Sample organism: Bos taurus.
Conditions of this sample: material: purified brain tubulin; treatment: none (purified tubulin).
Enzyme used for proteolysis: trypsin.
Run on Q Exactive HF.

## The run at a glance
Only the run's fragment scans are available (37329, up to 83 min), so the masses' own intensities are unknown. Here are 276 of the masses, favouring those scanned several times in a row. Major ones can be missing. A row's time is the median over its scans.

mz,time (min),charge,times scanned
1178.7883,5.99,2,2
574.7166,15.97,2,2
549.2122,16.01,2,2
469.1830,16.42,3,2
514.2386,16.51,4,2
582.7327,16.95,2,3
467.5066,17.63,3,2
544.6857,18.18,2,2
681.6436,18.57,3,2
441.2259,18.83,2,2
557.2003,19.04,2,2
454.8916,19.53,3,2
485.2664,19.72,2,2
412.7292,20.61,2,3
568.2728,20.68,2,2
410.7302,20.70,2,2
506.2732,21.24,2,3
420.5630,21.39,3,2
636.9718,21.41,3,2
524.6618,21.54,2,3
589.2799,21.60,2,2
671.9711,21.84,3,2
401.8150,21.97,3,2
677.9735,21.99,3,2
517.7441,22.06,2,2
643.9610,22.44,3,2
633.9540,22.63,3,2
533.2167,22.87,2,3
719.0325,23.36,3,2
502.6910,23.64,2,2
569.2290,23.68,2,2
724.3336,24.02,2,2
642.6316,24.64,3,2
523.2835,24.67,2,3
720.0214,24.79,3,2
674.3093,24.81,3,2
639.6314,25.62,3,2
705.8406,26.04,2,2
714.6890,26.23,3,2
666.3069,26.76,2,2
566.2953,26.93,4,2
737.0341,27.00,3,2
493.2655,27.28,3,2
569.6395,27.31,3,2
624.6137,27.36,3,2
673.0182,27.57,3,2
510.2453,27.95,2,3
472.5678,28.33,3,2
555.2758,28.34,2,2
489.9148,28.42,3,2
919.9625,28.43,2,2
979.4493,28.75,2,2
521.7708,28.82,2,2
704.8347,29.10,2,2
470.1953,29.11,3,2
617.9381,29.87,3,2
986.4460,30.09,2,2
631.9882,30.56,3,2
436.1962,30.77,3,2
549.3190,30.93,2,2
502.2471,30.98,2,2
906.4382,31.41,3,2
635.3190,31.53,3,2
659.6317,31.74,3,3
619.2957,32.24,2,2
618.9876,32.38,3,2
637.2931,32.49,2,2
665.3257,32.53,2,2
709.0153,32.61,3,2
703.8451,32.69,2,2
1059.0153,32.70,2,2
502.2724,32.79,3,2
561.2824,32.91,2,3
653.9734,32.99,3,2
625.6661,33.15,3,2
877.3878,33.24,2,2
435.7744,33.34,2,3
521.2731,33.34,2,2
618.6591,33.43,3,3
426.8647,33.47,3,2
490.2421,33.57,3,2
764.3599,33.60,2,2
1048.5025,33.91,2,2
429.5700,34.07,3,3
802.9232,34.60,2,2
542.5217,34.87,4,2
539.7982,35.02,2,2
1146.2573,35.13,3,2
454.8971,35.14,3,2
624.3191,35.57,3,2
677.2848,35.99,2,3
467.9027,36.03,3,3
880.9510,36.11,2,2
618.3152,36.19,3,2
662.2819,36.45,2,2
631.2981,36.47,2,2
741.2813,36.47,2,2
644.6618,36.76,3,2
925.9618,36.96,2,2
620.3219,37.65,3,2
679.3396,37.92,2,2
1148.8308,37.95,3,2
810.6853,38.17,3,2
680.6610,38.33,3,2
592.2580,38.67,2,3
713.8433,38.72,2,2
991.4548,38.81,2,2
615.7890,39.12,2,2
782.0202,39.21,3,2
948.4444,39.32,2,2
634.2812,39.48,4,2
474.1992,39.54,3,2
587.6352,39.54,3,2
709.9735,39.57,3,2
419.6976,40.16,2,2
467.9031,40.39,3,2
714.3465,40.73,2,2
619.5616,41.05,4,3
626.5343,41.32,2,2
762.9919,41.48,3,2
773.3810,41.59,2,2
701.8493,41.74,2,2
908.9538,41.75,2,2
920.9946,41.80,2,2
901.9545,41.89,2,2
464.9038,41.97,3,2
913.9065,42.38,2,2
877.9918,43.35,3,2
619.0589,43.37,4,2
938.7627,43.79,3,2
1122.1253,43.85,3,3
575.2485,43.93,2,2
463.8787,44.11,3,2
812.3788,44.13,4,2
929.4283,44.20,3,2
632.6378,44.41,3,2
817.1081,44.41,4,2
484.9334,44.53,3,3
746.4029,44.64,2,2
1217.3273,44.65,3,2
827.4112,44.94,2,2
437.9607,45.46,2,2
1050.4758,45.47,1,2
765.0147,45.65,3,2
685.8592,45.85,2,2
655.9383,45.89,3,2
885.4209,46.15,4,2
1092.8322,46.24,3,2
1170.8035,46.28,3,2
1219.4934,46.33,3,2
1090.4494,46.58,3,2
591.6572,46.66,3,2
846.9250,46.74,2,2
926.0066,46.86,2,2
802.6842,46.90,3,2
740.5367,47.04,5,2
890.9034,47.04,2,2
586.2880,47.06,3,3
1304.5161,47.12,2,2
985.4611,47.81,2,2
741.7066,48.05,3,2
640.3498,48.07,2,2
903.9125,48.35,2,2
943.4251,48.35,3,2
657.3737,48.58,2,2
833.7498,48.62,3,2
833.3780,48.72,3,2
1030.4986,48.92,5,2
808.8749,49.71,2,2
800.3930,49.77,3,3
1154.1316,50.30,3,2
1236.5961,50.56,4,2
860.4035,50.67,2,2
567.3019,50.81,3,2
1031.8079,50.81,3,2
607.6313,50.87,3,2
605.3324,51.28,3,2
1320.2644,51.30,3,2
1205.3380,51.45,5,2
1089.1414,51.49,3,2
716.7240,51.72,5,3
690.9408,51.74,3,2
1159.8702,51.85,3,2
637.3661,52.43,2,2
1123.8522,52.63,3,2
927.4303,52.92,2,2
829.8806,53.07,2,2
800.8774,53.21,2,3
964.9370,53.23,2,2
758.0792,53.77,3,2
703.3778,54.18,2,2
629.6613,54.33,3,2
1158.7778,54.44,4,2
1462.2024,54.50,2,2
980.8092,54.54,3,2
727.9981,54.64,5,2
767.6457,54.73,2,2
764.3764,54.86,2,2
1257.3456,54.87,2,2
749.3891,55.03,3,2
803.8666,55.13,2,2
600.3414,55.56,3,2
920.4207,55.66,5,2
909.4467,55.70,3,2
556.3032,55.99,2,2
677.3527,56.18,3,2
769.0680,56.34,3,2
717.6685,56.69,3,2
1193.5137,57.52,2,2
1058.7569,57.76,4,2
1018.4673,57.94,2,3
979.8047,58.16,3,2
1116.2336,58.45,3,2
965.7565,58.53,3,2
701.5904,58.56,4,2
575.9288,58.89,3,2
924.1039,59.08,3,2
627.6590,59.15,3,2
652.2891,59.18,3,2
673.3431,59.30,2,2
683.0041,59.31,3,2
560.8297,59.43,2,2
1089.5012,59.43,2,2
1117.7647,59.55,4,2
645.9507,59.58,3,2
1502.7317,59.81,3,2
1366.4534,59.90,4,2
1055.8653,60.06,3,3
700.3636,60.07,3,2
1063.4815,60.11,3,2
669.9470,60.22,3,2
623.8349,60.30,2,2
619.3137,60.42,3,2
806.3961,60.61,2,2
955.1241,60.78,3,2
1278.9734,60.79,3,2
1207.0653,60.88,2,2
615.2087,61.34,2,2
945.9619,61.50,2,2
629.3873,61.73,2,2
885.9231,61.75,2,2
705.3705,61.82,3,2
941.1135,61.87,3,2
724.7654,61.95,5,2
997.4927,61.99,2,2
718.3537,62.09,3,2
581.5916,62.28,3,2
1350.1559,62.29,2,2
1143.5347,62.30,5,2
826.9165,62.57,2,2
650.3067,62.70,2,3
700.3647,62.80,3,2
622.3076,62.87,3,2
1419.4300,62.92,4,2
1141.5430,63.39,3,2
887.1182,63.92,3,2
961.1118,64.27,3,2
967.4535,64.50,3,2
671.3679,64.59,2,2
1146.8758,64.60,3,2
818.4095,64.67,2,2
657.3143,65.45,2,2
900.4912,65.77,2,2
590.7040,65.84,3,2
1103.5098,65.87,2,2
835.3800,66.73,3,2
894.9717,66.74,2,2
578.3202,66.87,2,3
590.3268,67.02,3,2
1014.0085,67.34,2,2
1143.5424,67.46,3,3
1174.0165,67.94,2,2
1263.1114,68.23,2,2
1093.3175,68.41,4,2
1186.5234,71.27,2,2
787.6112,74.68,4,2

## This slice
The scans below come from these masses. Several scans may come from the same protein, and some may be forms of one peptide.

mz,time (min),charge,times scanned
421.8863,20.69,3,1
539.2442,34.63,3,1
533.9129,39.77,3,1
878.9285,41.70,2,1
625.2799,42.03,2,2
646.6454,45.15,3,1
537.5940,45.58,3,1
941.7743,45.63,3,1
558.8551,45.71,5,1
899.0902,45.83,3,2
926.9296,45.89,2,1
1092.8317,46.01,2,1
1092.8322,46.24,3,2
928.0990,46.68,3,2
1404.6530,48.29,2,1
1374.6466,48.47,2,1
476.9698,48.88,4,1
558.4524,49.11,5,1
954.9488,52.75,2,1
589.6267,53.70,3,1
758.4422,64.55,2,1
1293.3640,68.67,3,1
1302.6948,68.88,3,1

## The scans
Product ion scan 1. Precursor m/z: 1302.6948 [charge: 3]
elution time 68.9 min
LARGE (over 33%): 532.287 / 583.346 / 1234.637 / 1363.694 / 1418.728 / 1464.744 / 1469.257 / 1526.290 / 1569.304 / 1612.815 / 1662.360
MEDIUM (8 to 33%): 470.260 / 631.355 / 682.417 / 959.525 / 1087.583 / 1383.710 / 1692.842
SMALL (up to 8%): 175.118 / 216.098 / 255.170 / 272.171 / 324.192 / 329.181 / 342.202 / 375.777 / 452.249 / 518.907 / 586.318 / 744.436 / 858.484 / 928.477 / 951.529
Sequence: [Formyl]-LISQIVSSITASLRFDGALNVDLTEFQTNLVPYPR - good
Protein: Tubulin alpha-1B chain (P81947) (or a close relative)
Ions assigned:
175.118 y1
216.098 SQ internal
255.170 b2
272.171 y2
324.192 b3-H2O
329.181 ISQ internal
342.202 b3
452.249 b4-H2O
470.260 b4
532.287 y4
583.346 b5
631.355 y5
682.417 b6
744.436 y6
858.484 y7
959.525 y8
1087.583 y9
1234.637 y10
1363.694 y11
1418.728 y25(2+)
1464.744 y12
1469.257 y26(2+)
1569.304 y28(2+)
1612.815 y29(2+)
1662.360 y30(2+)
1692.842 y14

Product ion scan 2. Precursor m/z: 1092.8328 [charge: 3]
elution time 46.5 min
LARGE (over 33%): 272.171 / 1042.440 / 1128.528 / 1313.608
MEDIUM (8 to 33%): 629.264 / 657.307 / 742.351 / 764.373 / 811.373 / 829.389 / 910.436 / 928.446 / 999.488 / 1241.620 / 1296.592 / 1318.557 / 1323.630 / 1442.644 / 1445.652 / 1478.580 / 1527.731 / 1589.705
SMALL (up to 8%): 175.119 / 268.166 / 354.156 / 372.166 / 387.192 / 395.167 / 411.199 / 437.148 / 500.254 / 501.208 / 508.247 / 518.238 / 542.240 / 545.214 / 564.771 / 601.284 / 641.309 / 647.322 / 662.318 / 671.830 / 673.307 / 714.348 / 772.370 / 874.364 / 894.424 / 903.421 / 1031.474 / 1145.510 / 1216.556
Sequence: unknown

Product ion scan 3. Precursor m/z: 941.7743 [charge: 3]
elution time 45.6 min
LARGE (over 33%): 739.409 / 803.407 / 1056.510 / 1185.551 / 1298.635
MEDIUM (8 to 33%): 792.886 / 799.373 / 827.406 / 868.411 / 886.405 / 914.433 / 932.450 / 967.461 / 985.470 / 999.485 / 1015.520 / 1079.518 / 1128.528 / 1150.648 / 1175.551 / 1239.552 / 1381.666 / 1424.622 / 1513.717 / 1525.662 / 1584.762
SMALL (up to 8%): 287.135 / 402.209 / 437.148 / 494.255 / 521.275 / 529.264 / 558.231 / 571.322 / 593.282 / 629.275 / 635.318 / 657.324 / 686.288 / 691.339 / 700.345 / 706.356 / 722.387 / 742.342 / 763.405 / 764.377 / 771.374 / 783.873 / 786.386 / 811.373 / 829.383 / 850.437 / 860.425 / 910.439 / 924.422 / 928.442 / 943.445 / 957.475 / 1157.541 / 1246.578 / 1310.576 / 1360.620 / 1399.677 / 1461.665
Sequence: AYH[Carbamidomethyl]EQLSVAEITNAC[Carbamidomethyl]FEPANQM[Oxidation]VK - tentative or AYHE[Carbamidomethyl]QLSVAEITNAC[Carbamidomethyl]FEPANQM[Oxidation]VK - speculative
Protein: Tubulin alpha-1B chain (P81947) (or a close relative), if the peptide is right
Ions assigned (best match):
287.135 TNA internal
402.209 y7(2+)
437.148 C[Carbamidomethyl]FE internal
521.275 y4
558.231 b4
571.322 y5-CH4SO
593.282 b10(2+)
635.318 y5
686.288 b5
691.339 b12-H2O(2+)
700.345 b12(2+)
706.356 y6
739.409 y7-CH4SO
771.374 a6
783.873 b14-H2O(2+)
786.386 y7-NH3
792.886 b14(2+)
799.373 b6
803.407 y7
811.373 y14-NH3(2+)
886.405 b7
914.433 y8-H2O
932.450 y8
957.475 a8
967.461 b8-H2O
985.470 b8
1015.520 y9-CH4SO
1056.510 b9
1079.518 y9
1175.551 y10-CH4SO
1185.551 b10
1239.552 y10
1298.635 b11
1310.576 y11
1381.666 b12-H2O
1399.677 b12
1424.622 y12
1513.717 b13
1584.762 b14

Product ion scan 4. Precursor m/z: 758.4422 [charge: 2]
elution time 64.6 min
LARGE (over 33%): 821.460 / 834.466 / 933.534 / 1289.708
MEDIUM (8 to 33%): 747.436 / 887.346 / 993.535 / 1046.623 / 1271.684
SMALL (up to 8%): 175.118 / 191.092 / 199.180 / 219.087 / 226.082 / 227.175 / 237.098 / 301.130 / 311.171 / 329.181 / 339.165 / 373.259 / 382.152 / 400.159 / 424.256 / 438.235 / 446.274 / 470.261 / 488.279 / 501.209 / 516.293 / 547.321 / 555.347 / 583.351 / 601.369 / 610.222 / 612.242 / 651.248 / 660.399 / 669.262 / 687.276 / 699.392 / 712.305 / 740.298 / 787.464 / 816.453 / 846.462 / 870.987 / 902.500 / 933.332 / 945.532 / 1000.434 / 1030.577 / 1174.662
Relative to scan 1, this peptide measures about 2390.19 Da lighter. The peaks in common include scan 1's b4, b5 and y1.
Sequence: LIS[Formyl]QIVSSITASLR - good
Protein: Tubulin alpha-1B chain (P81947) (or a close relative)
Ions assigned:
175.118 y1
199.180 a2
227.175 b2
446.274 y4
470.261 b4
547.321 y5
555.347 a5
583.351 b5
660.399 y6
747.436 y7
816.453 y8-H2O
834.466 y8
933.534 y9
1046.623 y10
1174.662 y11
1271.684 y12-H2O
1289.708 y12

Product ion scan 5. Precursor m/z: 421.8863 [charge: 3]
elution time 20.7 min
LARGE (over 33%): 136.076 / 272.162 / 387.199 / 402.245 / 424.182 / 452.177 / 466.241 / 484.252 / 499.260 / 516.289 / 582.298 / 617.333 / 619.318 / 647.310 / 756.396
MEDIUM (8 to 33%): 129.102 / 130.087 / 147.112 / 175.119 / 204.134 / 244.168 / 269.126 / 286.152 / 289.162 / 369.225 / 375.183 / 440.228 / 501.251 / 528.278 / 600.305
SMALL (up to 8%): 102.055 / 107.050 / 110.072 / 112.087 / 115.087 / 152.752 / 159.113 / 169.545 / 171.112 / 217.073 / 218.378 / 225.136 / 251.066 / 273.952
Sequence: ERPTYTNLNR - firm
Protein: Tubulin alpha-1B chain (P81947) (or a close relative)
Ions assigned:
102.055 a1
112.087 imm(R-NH3)
136.076 imm(Y)
175.119 y1
269.126 b2-NH3
286.152 b2
289.162 y2
402.245 y3
466.241 b4-H2O
484.252 b4
499.260 y4-NH3
516.289 y4
600.305 y5-NH3
617.333 y5
619.318 a5
647.310 b5

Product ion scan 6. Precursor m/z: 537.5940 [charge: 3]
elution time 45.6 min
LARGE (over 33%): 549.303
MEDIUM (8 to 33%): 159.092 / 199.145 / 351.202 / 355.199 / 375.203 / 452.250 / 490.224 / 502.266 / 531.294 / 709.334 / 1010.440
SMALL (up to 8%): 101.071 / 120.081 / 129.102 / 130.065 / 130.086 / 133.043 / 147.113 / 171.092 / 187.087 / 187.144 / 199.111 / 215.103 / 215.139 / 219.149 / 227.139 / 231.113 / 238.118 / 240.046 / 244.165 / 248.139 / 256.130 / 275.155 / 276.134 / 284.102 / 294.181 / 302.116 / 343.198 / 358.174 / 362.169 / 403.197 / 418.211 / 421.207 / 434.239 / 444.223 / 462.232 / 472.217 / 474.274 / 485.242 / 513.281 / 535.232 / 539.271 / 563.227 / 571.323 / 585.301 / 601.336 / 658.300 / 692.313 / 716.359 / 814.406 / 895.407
Sequence: [Delta:H(2)C(2)]-SIQFVDWC[Carbamidomethyl]PTGFK - good
Protein: Tubulin alpha-1B chain (P81947) (or a close relative)
Ions assigned:
101.071 imm(Q)
120.081 imm(F)
129.102 y1-H2O
130.086 y1-NH3
133.043 imm(C(cam))
147.113 y1
159.092 imm(W)
199.145 a2
215.103 VD internal
227.139 b2
238.118 PTG-H2O internal
248.139 QF-CO internal
256.130 PTG internal
275.155 y5(2+)
276.134 QF internal
294.181 y2
302.116 DW internal
351.202 y3
355.199 b3
362.169 FVD internal
375.203 QFV internal
403.197 PTGF internal
434.239 y4-H2O
452.250 y4
474.274 a4
485.242 b4-NH3
502.266 b4
531.294 y5-H2O
549.303 y5
601.336 b5
692.313 y6-NH3
709.334 y6
716.359 b6
895.407 y7
1010.440 y8

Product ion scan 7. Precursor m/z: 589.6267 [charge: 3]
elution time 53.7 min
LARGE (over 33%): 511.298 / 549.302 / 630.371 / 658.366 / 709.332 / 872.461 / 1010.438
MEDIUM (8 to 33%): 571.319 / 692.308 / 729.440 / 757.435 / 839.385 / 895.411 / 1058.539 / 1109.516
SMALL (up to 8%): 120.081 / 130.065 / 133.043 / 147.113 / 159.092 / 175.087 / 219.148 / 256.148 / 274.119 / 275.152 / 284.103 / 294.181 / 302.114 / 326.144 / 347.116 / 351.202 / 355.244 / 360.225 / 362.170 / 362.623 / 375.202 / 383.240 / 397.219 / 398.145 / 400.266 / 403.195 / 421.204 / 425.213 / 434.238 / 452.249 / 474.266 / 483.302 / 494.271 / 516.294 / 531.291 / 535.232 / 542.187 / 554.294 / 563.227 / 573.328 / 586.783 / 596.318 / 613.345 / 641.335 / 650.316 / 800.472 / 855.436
Against scan 6, this peptide measures about 156.10 Da heavier. The peaks in common include scan 6's y2, y3, y4, y5, y5(2+), y6, y7 and y8. Shifted by that mass: scan 6's b2 to 383.240 (b3 here), b3 to 511.298 (b4 here), b4 to 658.366 (b5 here), b5 to 757.435 (b6 here), b6 to 872.461 (b7 here).
Sequence: [Delta:H(2)C(2)]-RSIQFVDWC[Carbamidomethyl]PTGFK - fair
Protein: Tubulin alpha-1B chain (P81947) (or a close relative), if the peptide is right
Ions assigned:
120.081 imm(F)
133.043 imm(C(cam))
147.113 y1
159.092 imm(W)
274.119 DW-CO internal
275.152 y5(2+)
294.181 y2
302.114 DW internal
347.116 WC[Carbamidomethyl] internal
351.202 y3
355.244 a3
362.170 FVD internal
375.202 QFV internal
383.240 b3
403.195 PTGF internal
434.238 y4-H2O
452.249 y4
483.302 a4
494.271 b4-NH3
511.298 b4
531.291 y5-H2O
549.302 y5
630.371 a5
641.335 b5-NH3
658.366 b5
692.308 y6-NH3
709.332 y6
729.440 a6
757.435 b6
855.436 b7-NH3
872.461 b7
895.411 y7
1010.438 y8
1058.539 b8
1109.516 y9

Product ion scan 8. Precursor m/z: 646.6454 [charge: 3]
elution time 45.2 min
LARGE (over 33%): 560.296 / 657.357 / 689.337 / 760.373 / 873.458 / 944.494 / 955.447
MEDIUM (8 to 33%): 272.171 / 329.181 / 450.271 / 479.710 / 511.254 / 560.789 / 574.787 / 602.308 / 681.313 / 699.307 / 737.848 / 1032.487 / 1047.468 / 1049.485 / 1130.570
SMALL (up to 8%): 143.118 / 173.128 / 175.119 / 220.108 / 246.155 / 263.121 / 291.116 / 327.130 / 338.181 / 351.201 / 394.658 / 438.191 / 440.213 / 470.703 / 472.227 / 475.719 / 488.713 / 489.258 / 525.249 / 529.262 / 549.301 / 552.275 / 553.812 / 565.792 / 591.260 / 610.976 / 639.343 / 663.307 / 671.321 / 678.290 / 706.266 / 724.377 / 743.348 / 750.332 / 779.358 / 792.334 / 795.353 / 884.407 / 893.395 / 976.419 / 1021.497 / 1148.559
Sequence: no peptide assigned

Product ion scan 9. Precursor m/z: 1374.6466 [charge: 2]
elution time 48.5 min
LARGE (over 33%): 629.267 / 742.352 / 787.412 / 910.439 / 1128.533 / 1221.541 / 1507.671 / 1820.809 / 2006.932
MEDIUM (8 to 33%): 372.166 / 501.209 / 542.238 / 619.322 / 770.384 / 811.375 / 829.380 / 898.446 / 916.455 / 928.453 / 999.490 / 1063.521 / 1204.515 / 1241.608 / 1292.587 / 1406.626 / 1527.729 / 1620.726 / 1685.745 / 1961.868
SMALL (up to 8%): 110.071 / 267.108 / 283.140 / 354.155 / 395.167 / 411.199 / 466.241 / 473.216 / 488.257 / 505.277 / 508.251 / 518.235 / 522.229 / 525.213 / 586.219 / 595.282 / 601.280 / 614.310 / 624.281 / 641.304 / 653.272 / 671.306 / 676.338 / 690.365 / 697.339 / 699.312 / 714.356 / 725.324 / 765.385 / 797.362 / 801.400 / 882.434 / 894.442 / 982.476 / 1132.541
Sequence: AYHEQLSVAEITNAC[Carbamidomethyl]FE[Dehydrated]P[Oxidation]ANQMVK - good
Protein: Tubulin alpha-1B chain (P81947) (or a close relative)
Ions assigned:
110.071 imm(H)
267.108 HE internal
354.155 b3-H2O
372.166 b3
395.167 HEQ internal
473.216 a4
488.257 y4-NH3
501.209 b4
505.277 y4
508.251 HEQL internal
619.322 y5
629.267 b5
690.365 y6
714.356 a6
725.324 b6-NH3
742.352 b6
811.375 b7-H2O
829.380 b7
910.439 b8-H2O
928.453 b8
982.476 b9-NH3
999.490 b9
1128.533 b10
1204.515 y10-NH3
1221.541 y10
1241.608 b11
1292.587 y11
1406.626 y12
1507.671 y13
1527.729 b14
1620.726 y14
1820.809 y16
2006.932 y18

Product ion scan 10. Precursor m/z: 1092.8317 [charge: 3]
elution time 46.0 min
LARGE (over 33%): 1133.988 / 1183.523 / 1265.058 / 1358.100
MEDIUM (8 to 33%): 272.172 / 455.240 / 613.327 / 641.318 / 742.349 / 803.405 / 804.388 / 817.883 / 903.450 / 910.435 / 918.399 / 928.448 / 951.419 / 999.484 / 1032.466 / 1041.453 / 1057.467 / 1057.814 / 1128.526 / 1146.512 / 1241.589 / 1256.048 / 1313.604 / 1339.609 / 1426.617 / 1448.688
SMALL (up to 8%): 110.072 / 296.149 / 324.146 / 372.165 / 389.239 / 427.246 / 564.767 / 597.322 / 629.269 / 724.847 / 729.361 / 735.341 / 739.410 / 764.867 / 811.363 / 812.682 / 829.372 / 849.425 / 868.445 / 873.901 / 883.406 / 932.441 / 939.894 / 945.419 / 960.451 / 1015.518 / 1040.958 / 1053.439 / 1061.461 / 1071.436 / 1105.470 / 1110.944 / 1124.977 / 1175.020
Sequence: AYHEQLSVAEITNAC[Carbamidomethyl]FEPANQM[Oxidation]VKC[Carbamidomethyl]D[Dehydrated]PR - speculative
Protein: Tubulin alpha-1B chain (P81947) (or a close relative), if the peptide is right
Ions assigned:
110.072 imm(H)
272.172 y2
372.165 b3
564.767 b10(2+)
629.269 b5
742.349 b6
811.363 b7-H2O
910.435 b8-H2O
928.448 b8
999.484 b9
1128.526 b10
1175.020 y20(2+)
1313.604 y11

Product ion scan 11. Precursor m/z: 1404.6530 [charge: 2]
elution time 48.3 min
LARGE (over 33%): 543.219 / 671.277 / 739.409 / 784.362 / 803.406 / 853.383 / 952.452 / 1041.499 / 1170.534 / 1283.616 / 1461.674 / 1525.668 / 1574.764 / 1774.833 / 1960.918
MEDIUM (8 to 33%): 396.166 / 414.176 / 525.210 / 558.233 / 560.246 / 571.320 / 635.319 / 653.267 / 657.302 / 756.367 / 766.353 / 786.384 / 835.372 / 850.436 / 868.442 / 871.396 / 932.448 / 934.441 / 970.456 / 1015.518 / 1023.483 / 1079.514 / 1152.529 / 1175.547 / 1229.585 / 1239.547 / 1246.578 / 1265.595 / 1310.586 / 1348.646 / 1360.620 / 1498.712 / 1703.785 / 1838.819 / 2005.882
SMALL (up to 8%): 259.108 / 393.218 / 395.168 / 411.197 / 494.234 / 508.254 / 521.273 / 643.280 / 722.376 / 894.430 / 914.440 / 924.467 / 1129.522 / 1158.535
Sequence: [Acetyl]-AYHEQLSVAEITNAC[Carbamidomethyl]FEPANQM[Oxidation]VK - good
Protein: Tubulin alpha-1B chain (P81947) (or a close relative)
Ions assigned:
259.108 b2-H2O
393.218 y3
395.168 HEQ internal
396.166 b3-H2O
411.197 PANQ internal
414.176 b3
508.254 HEQL internal
521.273 y4
525.210 b4-H2O
543.219 b4
558.233 YHEQ internal
571.320 y5-CH4SO
635.319 y5
643.280 a5
653.267 b5-H2O
657.302 PANQM[Oxidation]V internal
671.277 b5
739.409 y7-CH4SO
756.367 a6
766.353 b6-H2O
784.362 b6
786.384 y7-NH3
803.406 y7
853.383 b7-H2O
871.396 b7
914.440 y8-H2O
932.448 y8
952.452 b8-H2O
970.456 b8
1015.518 y9-CH4SO
1023.483 b9-H2O
1041.499 b9
1079.514 y9
1152.529 b10-H2O
1170.534 b10
1175.547 y10-CH4SO
1239.547 y10
1246.578 y11-CH4SO
1265.595 b11-H2O
1283.616 b11
1310.586 y11
1360.620 y12-CH4SO
1461.674 y13-CH4SO
1498.712 b13
1525.668 y13
1574.764 y14-CH4SO
1774.833 y16-CH4SO
1838.819 y16
2005.882 b17

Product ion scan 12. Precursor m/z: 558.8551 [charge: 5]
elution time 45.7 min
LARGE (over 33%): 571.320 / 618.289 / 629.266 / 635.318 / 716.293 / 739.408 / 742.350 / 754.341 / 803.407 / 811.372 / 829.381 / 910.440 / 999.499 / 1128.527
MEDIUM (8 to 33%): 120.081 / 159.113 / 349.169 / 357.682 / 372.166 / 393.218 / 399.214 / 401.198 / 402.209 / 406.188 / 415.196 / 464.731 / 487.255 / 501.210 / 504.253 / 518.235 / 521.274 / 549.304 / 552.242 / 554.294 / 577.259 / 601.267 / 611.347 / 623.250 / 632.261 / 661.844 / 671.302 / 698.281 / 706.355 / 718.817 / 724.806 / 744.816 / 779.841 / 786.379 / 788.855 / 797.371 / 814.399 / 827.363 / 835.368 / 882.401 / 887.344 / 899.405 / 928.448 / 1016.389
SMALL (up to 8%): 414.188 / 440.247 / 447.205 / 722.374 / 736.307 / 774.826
Relative to scan 11, the neutral mass is about 18.05 Da lighter. Shared peaks include scan 11's y3, y4, y5 and y7.
Sequence: AYHEQLSVAEITNAC[Carbamidomethyl]FEPANQM[Oxidation]VK and an aluminium ion in place of three protons (+23.958 Da), position not fixed by the fragments - good
Protein: Tubulin alpha-1B chain (P81947) (or a close relative)
Ions assigned:
120.081 imm(F)
372.166 b3
393.218 y3
402.209 y7(2+)
406.188 b7-H2O(2+)
415.196 b7(2+)
464.731 b8(2+)
501.210 b4
504.253 y4-NH3
521.274 y4
552.242 y9(2+)
571.320 y5-CH4SO
618.289 y5-NH3
623.250 y10-H2O(2+)
629.266 b5
632.261 y10(2+)
635.318 y5
706.355 y6
716.293 y12-NH3(2+)
724.806 y12(2+)
739.408 y7-CH4SO
742.350 b6
786.379 y7-NH3
803.407 y7
811.372 b7-H2O
829.381 b7
910.440 b8-H2O
928.448 b8
999.499 b9
1128.527 b10

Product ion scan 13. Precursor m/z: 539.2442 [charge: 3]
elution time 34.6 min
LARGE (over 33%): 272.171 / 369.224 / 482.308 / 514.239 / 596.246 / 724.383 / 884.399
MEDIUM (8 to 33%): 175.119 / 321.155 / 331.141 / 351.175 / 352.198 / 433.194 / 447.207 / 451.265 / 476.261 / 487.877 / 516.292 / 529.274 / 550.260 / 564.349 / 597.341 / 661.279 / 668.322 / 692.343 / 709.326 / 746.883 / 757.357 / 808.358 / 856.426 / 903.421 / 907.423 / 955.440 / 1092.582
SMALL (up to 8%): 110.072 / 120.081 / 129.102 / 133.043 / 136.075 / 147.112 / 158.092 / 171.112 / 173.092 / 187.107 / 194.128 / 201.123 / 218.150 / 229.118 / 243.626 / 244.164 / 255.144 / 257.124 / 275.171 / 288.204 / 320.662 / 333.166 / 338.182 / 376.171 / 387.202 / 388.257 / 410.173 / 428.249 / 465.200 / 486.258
Sequence: HGK[Formyl]YM[Oxidation]AC[Carbamidomethyl]C[Carbamidomethyl]LLYR - tentative or [Formyl]-HGKYM[Oxidation]AC[Carbamidomethyl]C[Carbamidomethyl]LLYR - speculative
Protein: Tubulin alpha-1B chain (P81947) (or a close relative)
Ions assigned (best match):
110.072 imm(H)
133.043 imm(C(cam))
136.075 imm(Y)
158.092 y1-NH3
175.119 y1
321.155 y2-NH3
331.141 b5(2+)
333.166 b3-H2O
338.182 y2
351.175 b3
387.202 C[Carbamidomethyl]LL internal
451.265 y3
514.239 b4
564.349 y4
661.279 b5
724.383 y5
808.358 prec(2+)
884.399 y6
955.440 y7

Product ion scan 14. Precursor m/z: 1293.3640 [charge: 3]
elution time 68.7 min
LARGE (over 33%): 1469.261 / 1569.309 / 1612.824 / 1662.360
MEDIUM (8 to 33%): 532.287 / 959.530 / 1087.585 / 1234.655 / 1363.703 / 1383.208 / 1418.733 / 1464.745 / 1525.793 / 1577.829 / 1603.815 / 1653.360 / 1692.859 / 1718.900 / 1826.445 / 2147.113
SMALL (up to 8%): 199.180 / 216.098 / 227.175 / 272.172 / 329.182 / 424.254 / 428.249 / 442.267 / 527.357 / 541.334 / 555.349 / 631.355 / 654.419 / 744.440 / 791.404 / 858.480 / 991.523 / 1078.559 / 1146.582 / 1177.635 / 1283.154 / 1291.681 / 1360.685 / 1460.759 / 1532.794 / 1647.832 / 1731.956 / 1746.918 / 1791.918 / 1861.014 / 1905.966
Relative to scan 1, the neutral mass is about 27.99 Da lighter. The peaks in common include scan 1's y11, y12, y14, y25(2+), y26(2+), y28(2+), y29(2+) and y30(2+). Moved by the same mass: scan 1's b2 to 227.175, b4 to 442.267, b5 to 555.349, b6 to 654.419.
Sequence: LISQIVSSITASLRFDGALNVDLTEFQTNLVPYPR - firm
Protein: Tubulin alpha-1B chain (P81947) (or a close relative)
Ions assigned:
199.180 a2
216.098 SQ internal
227.175 b2
272.172 y2
329.182 ISQ internal
424.254 b4-H2O
428.249 SQIV internal
442.267 b4
527.357 a5
532.287 y4
555.349 b5
631.355 y5
654.419 b6
744.440 y6
858.480 y7
959.530 y8
1087.585 y9
1234.655 y10
1283.154 y22(2+)
1363.703 y11
1383.208 y24(2+)
1418.733 y25(2+)
1460.759 y26-NH3(2+)
1464.745 y12
1469.261 y26(2+)
1525.793 y27(2+)
1569.309 y28(2+)
1577.829 y13
1603.815 y29-H2O(2+)
1612.824 y29(2+)
1653.360 y30-H2O(2+)
1662.360 y30(2+)
1692.859 y14
1718.900 y31(2+)
1731.956 b16
1791.918 y15
1826.445 y33(2+)
1905.966 y16
2147.113 y19

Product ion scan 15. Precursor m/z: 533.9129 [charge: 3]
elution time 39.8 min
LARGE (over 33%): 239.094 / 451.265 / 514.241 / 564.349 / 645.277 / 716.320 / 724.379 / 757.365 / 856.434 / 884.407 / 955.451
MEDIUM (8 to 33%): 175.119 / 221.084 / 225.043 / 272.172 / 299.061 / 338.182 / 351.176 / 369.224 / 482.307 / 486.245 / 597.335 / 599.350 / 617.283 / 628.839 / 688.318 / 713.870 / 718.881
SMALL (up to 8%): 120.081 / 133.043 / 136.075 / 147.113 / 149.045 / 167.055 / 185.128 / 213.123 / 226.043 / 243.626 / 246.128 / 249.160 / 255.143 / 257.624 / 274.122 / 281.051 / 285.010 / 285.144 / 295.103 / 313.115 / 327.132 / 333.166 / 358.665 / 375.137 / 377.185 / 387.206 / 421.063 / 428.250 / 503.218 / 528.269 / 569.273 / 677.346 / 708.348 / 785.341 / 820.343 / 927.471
Sequence: HGK[Formyl]YMAC[Carbamidomethyl]C[Carbamidomethyl]LLYR - fair or [Formyl]-HGKYMAC[Carbamidomethyl]C[Carbamidomethyl]LLYR - speculative
Protein: Tubulin alpha-1B chain (P81947) (or a close relative)
Ions assigned (best match):
133.043 imm(C(cam))
136.075 imm(Y)
175.119 y1
246.128 C[Carbamidomethyl]L-CO internal
257.624 b4(2+)
274.122 C[Carbamidomethyl]L internal
333.166 b3-H2O
338.182 y2
351.176 b3
358.665 b6(2+)
387.206 C[Carbamidomethyl]LL internal
451.265 y3
486.245 a4
514.241 b4
564.349 y4
617.283 a5
645.277 b5
688.318 a6
716.320 b6
724.379 y5
884.407 y6
955.451 y7

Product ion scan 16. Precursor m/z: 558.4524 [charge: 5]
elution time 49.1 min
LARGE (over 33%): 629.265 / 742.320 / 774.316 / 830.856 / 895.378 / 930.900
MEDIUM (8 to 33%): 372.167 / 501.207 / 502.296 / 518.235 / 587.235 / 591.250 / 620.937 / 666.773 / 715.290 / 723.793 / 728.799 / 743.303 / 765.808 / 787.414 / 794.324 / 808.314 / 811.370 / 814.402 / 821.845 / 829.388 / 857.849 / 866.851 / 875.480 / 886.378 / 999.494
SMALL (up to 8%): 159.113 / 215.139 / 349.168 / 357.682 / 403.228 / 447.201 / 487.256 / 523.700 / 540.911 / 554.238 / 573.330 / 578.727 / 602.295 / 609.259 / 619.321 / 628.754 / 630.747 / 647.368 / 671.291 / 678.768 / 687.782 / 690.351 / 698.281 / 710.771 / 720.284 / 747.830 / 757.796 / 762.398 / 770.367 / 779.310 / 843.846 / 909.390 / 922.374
Compared with scan 12, this peptide measures about 2.01 Da lighter. Recurring here: that scan's b3, b4, b5, b7 and b9. Moved by the same mass, divided by the ion's charge: that scan's y12(2+) to 723.793.
Sequence: AYHEQLSVAEITNAC[Carbamidomethyl]FEPANQMVK and a calcium ion in place of two protons (+37.947 Da), position not fixed by the fragments - good
Protein: Tubulin alpha-1B chain (P81947) (or a close relative)
Ions assigned:
215.139 IT internal
372.167 b3
501.207 b4
602.295 y5-NH3
619.321 y5
629.265 b5
666.773 y11(2+)
690.351 y6
715.290 y12-NH3(2+)
723.793 y12(2+)
765.808 y13-NH3(2+)
774.316 y13(2+)
787.414 y7
811.370 b7-H2O
821.845 y14-H2O(2+)
829.388 b7
830.856 y14(2+)
886.378 y15-H2O(2+)
895.378 y15(2+)
922.374 y16-NH3(2+)
930.900 y16(2+)
999.494 b9

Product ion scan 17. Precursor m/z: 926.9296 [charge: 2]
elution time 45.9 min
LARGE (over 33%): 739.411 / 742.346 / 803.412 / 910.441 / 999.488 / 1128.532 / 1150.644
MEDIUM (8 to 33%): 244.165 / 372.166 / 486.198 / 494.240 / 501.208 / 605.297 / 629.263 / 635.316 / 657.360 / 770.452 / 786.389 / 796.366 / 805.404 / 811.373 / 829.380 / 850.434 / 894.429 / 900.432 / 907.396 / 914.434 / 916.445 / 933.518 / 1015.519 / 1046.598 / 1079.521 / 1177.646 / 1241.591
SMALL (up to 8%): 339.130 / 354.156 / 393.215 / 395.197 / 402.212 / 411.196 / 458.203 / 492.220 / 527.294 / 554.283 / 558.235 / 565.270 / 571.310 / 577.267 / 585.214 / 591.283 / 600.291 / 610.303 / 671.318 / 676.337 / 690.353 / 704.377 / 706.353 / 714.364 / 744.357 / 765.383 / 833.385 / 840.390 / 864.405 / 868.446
Compared with scan 16, this peptide measures about 935.38 Da lighter. Recurring here: scan 16's b3, b4, b5, b7 and b9.
Sequence: AYHEQLSVAEITNAC[Carbamidomethyl]F - firm
Protein: Tubulin alpha-1B chain (P81947) (or a close relative)
Ions assigned:
354.156 b3-H2O
372.166 b3
501.208 b4
629.263 b5
742.346 b6
811.373 b7-H2O
829.380 b7
907.396 y8-H2O
910.441 b8-H2O
999.488 b9
1128.532 b10
1241.591 b11

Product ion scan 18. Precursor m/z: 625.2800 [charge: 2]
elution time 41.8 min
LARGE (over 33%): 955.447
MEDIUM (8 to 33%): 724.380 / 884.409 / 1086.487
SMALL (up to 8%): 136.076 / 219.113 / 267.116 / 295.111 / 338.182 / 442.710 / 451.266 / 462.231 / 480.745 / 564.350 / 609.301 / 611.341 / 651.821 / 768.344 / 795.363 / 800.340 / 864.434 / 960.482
Sequence: YMAC[Carbamidomethyl]C[Carbamidomethyl]LLYR - firm
Protein: Tubulin alpha-1B chain (P81947) (or a close relative)
Ions assigned:
136.076 imm(Y)
267.116 a2
295.111 b2
338.182 y2
442.710 y6(2+)
451.266 y3
564.350 y4
724.380 y5
884.409 y6
955.447 y7
1086.487 y8

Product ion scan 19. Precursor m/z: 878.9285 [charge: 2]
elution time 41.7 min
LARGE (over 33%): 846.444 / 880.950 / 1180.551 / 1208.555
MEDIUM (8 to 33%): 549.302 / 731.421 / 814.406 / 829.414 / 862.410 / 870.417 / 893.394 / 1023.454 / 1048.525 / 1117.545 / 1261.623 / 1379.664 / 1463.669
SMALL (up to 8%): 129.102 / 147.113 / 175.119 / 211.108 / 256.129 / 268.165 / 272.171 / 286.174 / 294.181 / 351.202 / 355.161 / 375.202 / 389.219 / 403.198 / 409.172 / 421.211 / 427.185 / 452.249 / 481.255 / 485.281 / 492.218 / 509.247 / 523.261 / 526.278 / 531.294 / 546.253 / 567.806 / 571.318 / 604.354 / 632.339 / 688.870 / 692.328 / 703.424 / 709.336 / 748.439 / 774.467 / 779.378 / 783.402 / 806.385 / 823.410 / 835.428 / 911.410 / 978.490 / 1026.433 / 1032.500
Relative to scan 6, this peptide measures about 146.08 Da heavier. Shared peaks include scan 6's y1, y2, y3, y4, y5 and y6.
Sequence: RSIQFVDW[Oxidation]C[Carbamidomethyl]PTGFK - good
Protein: Tubulin alpha-1B chain (P81947) (or a close relative)
Ions assigned:
129.102 y1-H2O
147.113 y1
256.129 PTG internal
294.181 y2
351.202 y3
375.202 QFV internal
389.219 IQF internal
403.198 PTGF internal
452.249 y4
485.281 b4
531.294 y5-H2O
549.302 y5
604.354 a5
632.339 b5
703.424 a6
709.336 y6
731.421 b6
829.414 b7-NH3
846.444 b7
870.417 prec-NH3(2+)
893.394 y7-H2O
911.410 y7
1026.433 y8
1048.525 b8
1180.551 a9
1208.555 b9
1463.669 b12

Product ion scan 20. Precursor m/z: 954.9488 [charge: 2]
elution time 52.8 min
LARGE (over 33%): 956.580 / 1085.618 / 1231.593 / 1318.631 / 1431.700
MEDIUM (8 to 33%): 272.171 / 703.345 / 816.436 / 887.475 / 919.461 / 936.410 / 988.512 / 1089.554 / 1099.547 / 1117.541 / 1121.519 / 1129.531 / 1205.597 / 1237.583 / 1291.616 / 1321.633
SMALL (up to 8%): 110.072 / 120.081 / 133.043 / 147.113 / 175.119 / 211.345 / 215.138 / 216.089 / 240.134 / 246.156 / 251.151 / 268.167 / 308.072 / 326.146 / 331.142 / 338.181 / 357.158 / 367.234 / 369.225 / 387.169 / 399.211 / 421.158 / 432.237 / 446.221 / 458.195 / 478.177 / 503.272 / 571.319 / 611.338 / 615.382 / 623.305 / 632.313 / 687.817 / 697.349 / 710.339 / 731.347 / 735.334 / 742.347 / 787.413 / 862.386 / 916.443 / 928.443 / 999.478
Sequence: AVC[Carbamidomethyl]M[Oxidation]LSNT[Formyl]TAIAEAWAR - good
Protein: Tubulin alpha-1B chain (P81947) (or a close relative)
Ions assigned:
133.043 imm(C(cam))
175.119 y1
246.156 y2
308.072 C[Carbamidomethyl]M[Oxidation] internal
331.142 b3
421.158 C[Carbamidomethyl]M[Oxidation]L internal
432.237 y3
478.177 b4
503.272 y4
632.313 y5
703.345 y6
816.436 y7
887.475 y8
988.512 y9
1099.547 y10-H2O
1231.593 y11
1318.631 y12
1431.700 y13

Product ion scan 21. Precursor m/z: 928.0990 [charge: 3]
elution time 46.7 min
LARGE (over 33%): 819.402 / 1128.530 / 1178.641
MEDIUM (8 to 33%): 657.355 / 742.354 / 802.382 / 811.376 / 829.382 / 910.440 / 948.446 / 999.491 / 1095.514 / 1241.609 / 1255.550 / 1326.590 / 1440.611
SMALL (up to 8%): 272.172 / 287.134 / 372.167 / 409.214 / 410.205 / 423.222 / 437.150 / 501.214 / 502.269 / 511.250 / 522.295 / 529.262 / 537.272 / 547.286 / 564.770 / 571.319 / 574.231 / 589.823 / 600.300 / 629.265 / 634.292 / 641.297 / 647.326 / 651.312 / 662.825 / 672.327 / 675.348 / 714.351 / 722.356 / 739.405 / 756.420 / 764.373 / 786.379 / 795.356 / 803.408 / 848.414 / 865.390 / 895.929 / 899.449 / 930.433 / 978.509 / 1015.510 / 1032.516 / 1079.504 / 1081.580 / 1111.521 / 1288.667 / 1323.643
Against scan 16, this peptide measures about 5.95 Da lighter. Shared peaks include that scan's b3, b4, b5, b7 and b9.
Sequence: AYHEQLSVAEITNAC[Carbamidomethyl]FEPANQM[Dioxidation]VK - good
Protein: Tubulin alpha-1B chain (P81947) (or a close relative)
Ions assigned:
287.134 TNA internal
372.167 b3
409.214 y3
410.205 y7(2+)
437.150 C[Carbamidomethyl]FE internal
501.214 b4
537.272 y4
564.770 b10(2+)
574.231 PANQM[Dioxidation] internal
629.265 b5
634.292 y5-NH3
651.312 y5
662.825 b12-H2O(2+)
722.356 y6
742.354 b6
764.373 b14(2+)
802.382 y7-NH3
811.376 b7-H2O
819.402 y7
829.382 b7
910.440 b8-H2O
930.433 y8-H2O
948.446 y8
999.491 b9
1095.514 y9
1111.521 b10-NH3
1128.530 b10
1241.609 b11
1255.550 y10
1326.590 y11
1440.611 y12

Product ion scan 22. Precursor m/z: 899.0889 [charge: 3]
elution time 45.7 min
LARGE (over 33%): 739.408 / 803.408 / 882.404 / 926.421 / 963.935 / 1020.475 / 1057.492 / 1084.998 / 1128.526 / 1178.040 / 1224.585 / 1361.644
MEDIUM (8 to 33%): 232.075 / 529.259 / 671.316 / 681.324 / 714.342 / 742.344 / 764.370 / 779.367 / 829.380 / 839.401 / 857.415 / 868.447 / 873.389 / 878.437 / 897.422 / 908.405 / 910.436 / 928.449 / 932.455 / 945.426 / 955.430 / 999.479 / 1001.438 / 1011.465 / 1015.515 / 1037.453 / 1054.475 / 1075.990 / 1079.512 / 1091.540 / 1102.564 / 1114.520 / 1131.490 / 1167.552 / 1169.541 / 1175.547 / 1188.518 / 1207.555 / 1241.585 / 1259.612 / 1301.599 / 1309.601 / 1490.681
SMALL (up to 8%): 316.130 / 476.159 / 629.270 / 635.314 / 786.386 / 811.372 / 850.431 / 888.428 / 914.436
Against scan 11, the neutral mass is about 113.05 Da lighter. The peaks in common include scan 11's y5, y7, y8 and y9. Shifted by that mass: scan 11's b6 to 671.316 (b5 here), b8 to 857.415 (b7 here), b9 to 928.449 (b8 here), b10 to 1057.492 (b9 here).
Sequence: YHEQLSVAEITNAC[Carbamidomethyl]FEPANQM[Oxidation]VK - good
Protein: Tubulin alpha-1B chain (P81947) (or a close relative)
Ions assigned:
529.259 b9(2+)
635.314 y5
671.316 b5
739.408 y7-CH4SO
786.386 y7-NH3
803.408 y7
811.372 y14-NH3(2+)
839.401 b7-H2O
857.415 b7
868.447 y8-CH4SO
873.389 b15-H2O(2+)
882.404 b15(2+)
910.436 b8-H2O
914.436 y8-H2O
928.449 b8
932.455 y8
1015.515 y9-CH4SO
1057.492 b9
1079.512 y9
1175.547 y10-CH4SO

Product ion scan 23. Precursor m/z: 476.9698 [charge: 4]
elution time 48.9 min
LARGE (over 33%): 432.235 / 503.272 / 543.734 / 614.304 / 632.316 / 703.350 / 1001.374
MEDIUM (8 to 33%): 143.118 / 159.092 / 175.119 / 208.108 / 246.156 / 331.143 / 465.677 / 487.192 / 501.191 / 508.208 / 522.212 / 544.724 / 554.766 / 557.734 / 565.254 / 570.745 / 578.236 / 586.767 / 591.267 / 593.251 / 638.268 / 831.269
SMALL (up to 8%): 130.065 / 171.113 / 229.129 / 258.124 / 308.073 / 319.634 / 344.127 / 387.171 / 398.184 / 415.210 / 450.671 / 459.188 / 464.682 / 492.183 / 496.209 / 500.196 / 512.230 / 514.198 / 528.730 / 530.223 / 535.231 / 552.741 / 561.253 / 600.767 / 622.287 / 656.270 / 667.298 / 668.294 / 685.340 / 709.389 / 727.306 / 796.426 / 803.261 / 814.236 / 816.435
Compared with scan 20, the neutral mass is about 4.03 Da lighter. Shared peaks include scan 20's b3, y1, y2, y3 and y4.
Sequence: AVC[Carbamidomethyl]M[Oxidation]LSNTTAIAEAWAR + an aluminium ion in place of three protons (+23.958 Da) (site open) - good
Protein: Tubulin alpha-1B chain (P81947) (or a close relative)
Ions assigned:
143.118 a2
159.092 imm(W)
171.113 b2
175.119 y1
208.108 y3-NH3(2+)
229.129 y2-NH3
246.156 y2
319.634 y5-H2O(2+)
331.143 b3
415.210 y3-NH3
432.235 y3
503.272 y4
591.267 b5
638.268 y5-H2O
656.270 y5
727.306 y6

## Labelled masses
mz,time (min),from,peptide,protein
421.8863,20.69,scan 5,ERPTYTNLNR,Tubulin alpha-1B chain (P81947) (or a close relative)
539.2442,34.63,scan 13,HGK[Formyl]YM[Oxidation]AC[Carbamidomethyl]C[Carbamidomethyl]LLYR (site uncertain),Tubulin alpha-1B chain (P81947) (or a close relative)
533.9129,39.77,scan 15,HGK[Formyl]YMAC[Carbamidomethyl]C[Carbamidomethyl]LLYR (site uncertain),Tubulin alpha-1B chain (P81947) (or a close relative)
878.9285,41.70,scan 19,RSIQFVDW[Oxidation]C[Carbamidomethyl]PTGFK,Tubulin alpha-1B chain (P81947) (or a close relative)
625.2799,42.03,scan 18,YMAC[Carbamidomethyl]C[Carbamidomethyl]LLYR,Tubulin alpha-1B chain (P81947) (or a close relative)
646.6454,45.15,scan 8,not assigned,-
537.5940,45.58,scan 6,[Delta:H(2)C(2)]-SIQFVDWC[Carbamidomethyl]PTGFK,Tubulin alpha-1B chain (P81947) (or a close relative)
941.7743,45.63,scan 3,AYH[Carbamidomethyl]EQLSVAEITNAC[Carbamidomethyl]FEPANQM[Oxidation]VK (uncertain),"Tubulin alpha-1B chain (P81947) (or a close relative), if the peptide is right"
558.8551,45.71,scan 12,"AYHEQLSVAEITNAC[Carbamidomethyl]FEPANQM[Oxidation]VK plus an aluminium ion in place of three protons (+23.958 Da), site not determined",Tubulin alpha-1B chain (P81947) (or a close relative)
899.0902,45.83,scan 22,YHEQLSVAEITNAC[Carbamidomethyl]FEPANQM[Oxidation]VK,Tubulin alpha-1B chain (P81947) (or a close relative)
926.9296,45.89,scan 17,AYHEQLSVAEITNAC[Carbamidomethyl]F,Tubulin alpha-1B chain (P81947) (or a close relative)
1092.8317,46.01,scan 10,AYHEQLSVAEITNAC[Carbamidomethyl]FEPANQM[Oxidation]VKC[Carbamidomethyl]D[Dehydrated]PR (only a guess),"Tubulin alpha-1B chain (P81947) (or a close relative), if the peptide is right"
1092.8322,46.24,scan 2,not assigned,-
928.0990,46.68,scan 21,AYHEQLSVAEITNAC[Carbamidomethyl]FEPANQM[Dioxidation]VK,Tubulin alpha-1B chain (P81947) (or a close relative)
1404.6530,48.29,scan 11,[Acetyl]-AYHEQLSVAEITNAC[Carbamidomethyl]FEPANQM[Oxidation]VK,Tubulin alpha-1B chain (P81947) (or a close relative)
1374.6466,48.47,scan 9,AYHEQLSVAEITNAC[Carbamidomethyl]FE[Dehydrated]P[Oxidation]ANQMVK,Tubulin alpha-1B chain (P81947) (or a close relative)
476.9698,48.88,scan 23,AVC[Carbamidomethyl]M[Oxidation]LSNTTAIAEAWAR + an aluminium ion in place of three protons (+23.958 Da) (site open),Tubulin alpha-1B chain (P81947) (or a close relative)
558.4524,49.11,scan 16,"AYHEQLSVAEITNAC[Carbamidomethyl]FEPANQMVK and a calcium ion in place of two protons (+37.947 Da), position not fixed by the fragments",Tubulin alpha-1B chain (P81947) (or a close relative)
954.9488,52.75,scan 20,AVC[Carbamidomethyl]M[Oxidation]LSNT[Formyl]TAIAEAWAR,Tubulin alpha-1B chain (P81947) (or a close relative)
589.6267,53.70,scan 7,[Delta:H(2)C(2)]-RSIQFVDWC[Carbamidomethyl]PTGFK (uncertain),"Tubulin alpha-1B chain (P81947) (or a close relative), if the peptide is right"
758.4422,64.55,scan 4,LIS[Formyl]QIVSSITASLR,Tubulin alpha-1B chain (P81947) (or a close relative)
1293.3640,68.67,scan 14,LISQIVSSITASLRFDGALNVDLTEFQTNLVPYPR,Tubulin alpha-1B chain (P81947) (or a close relative)
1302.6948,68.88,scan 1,[Formyl]-LISQIVSSITASLRFDGALNVDLTEFQTNLVPYPR,Tubulin alpha-1B chain (P81947) (or a close relative)

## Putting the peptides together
- Scans 1, 4, 5, 6, 9, 11, 12, 13, 14, 15, 16, 17, 18, 19, 20, 21, 22 and 23: 11 peptides of Tubulin alpha-1B chain (P81947). These scans cover residues 220-264, 281-304, 309-320, 339-352 and 374-390 of its 451 residues. Each could also come from a close relative. Scans 3, 7 and 10 may belong here too.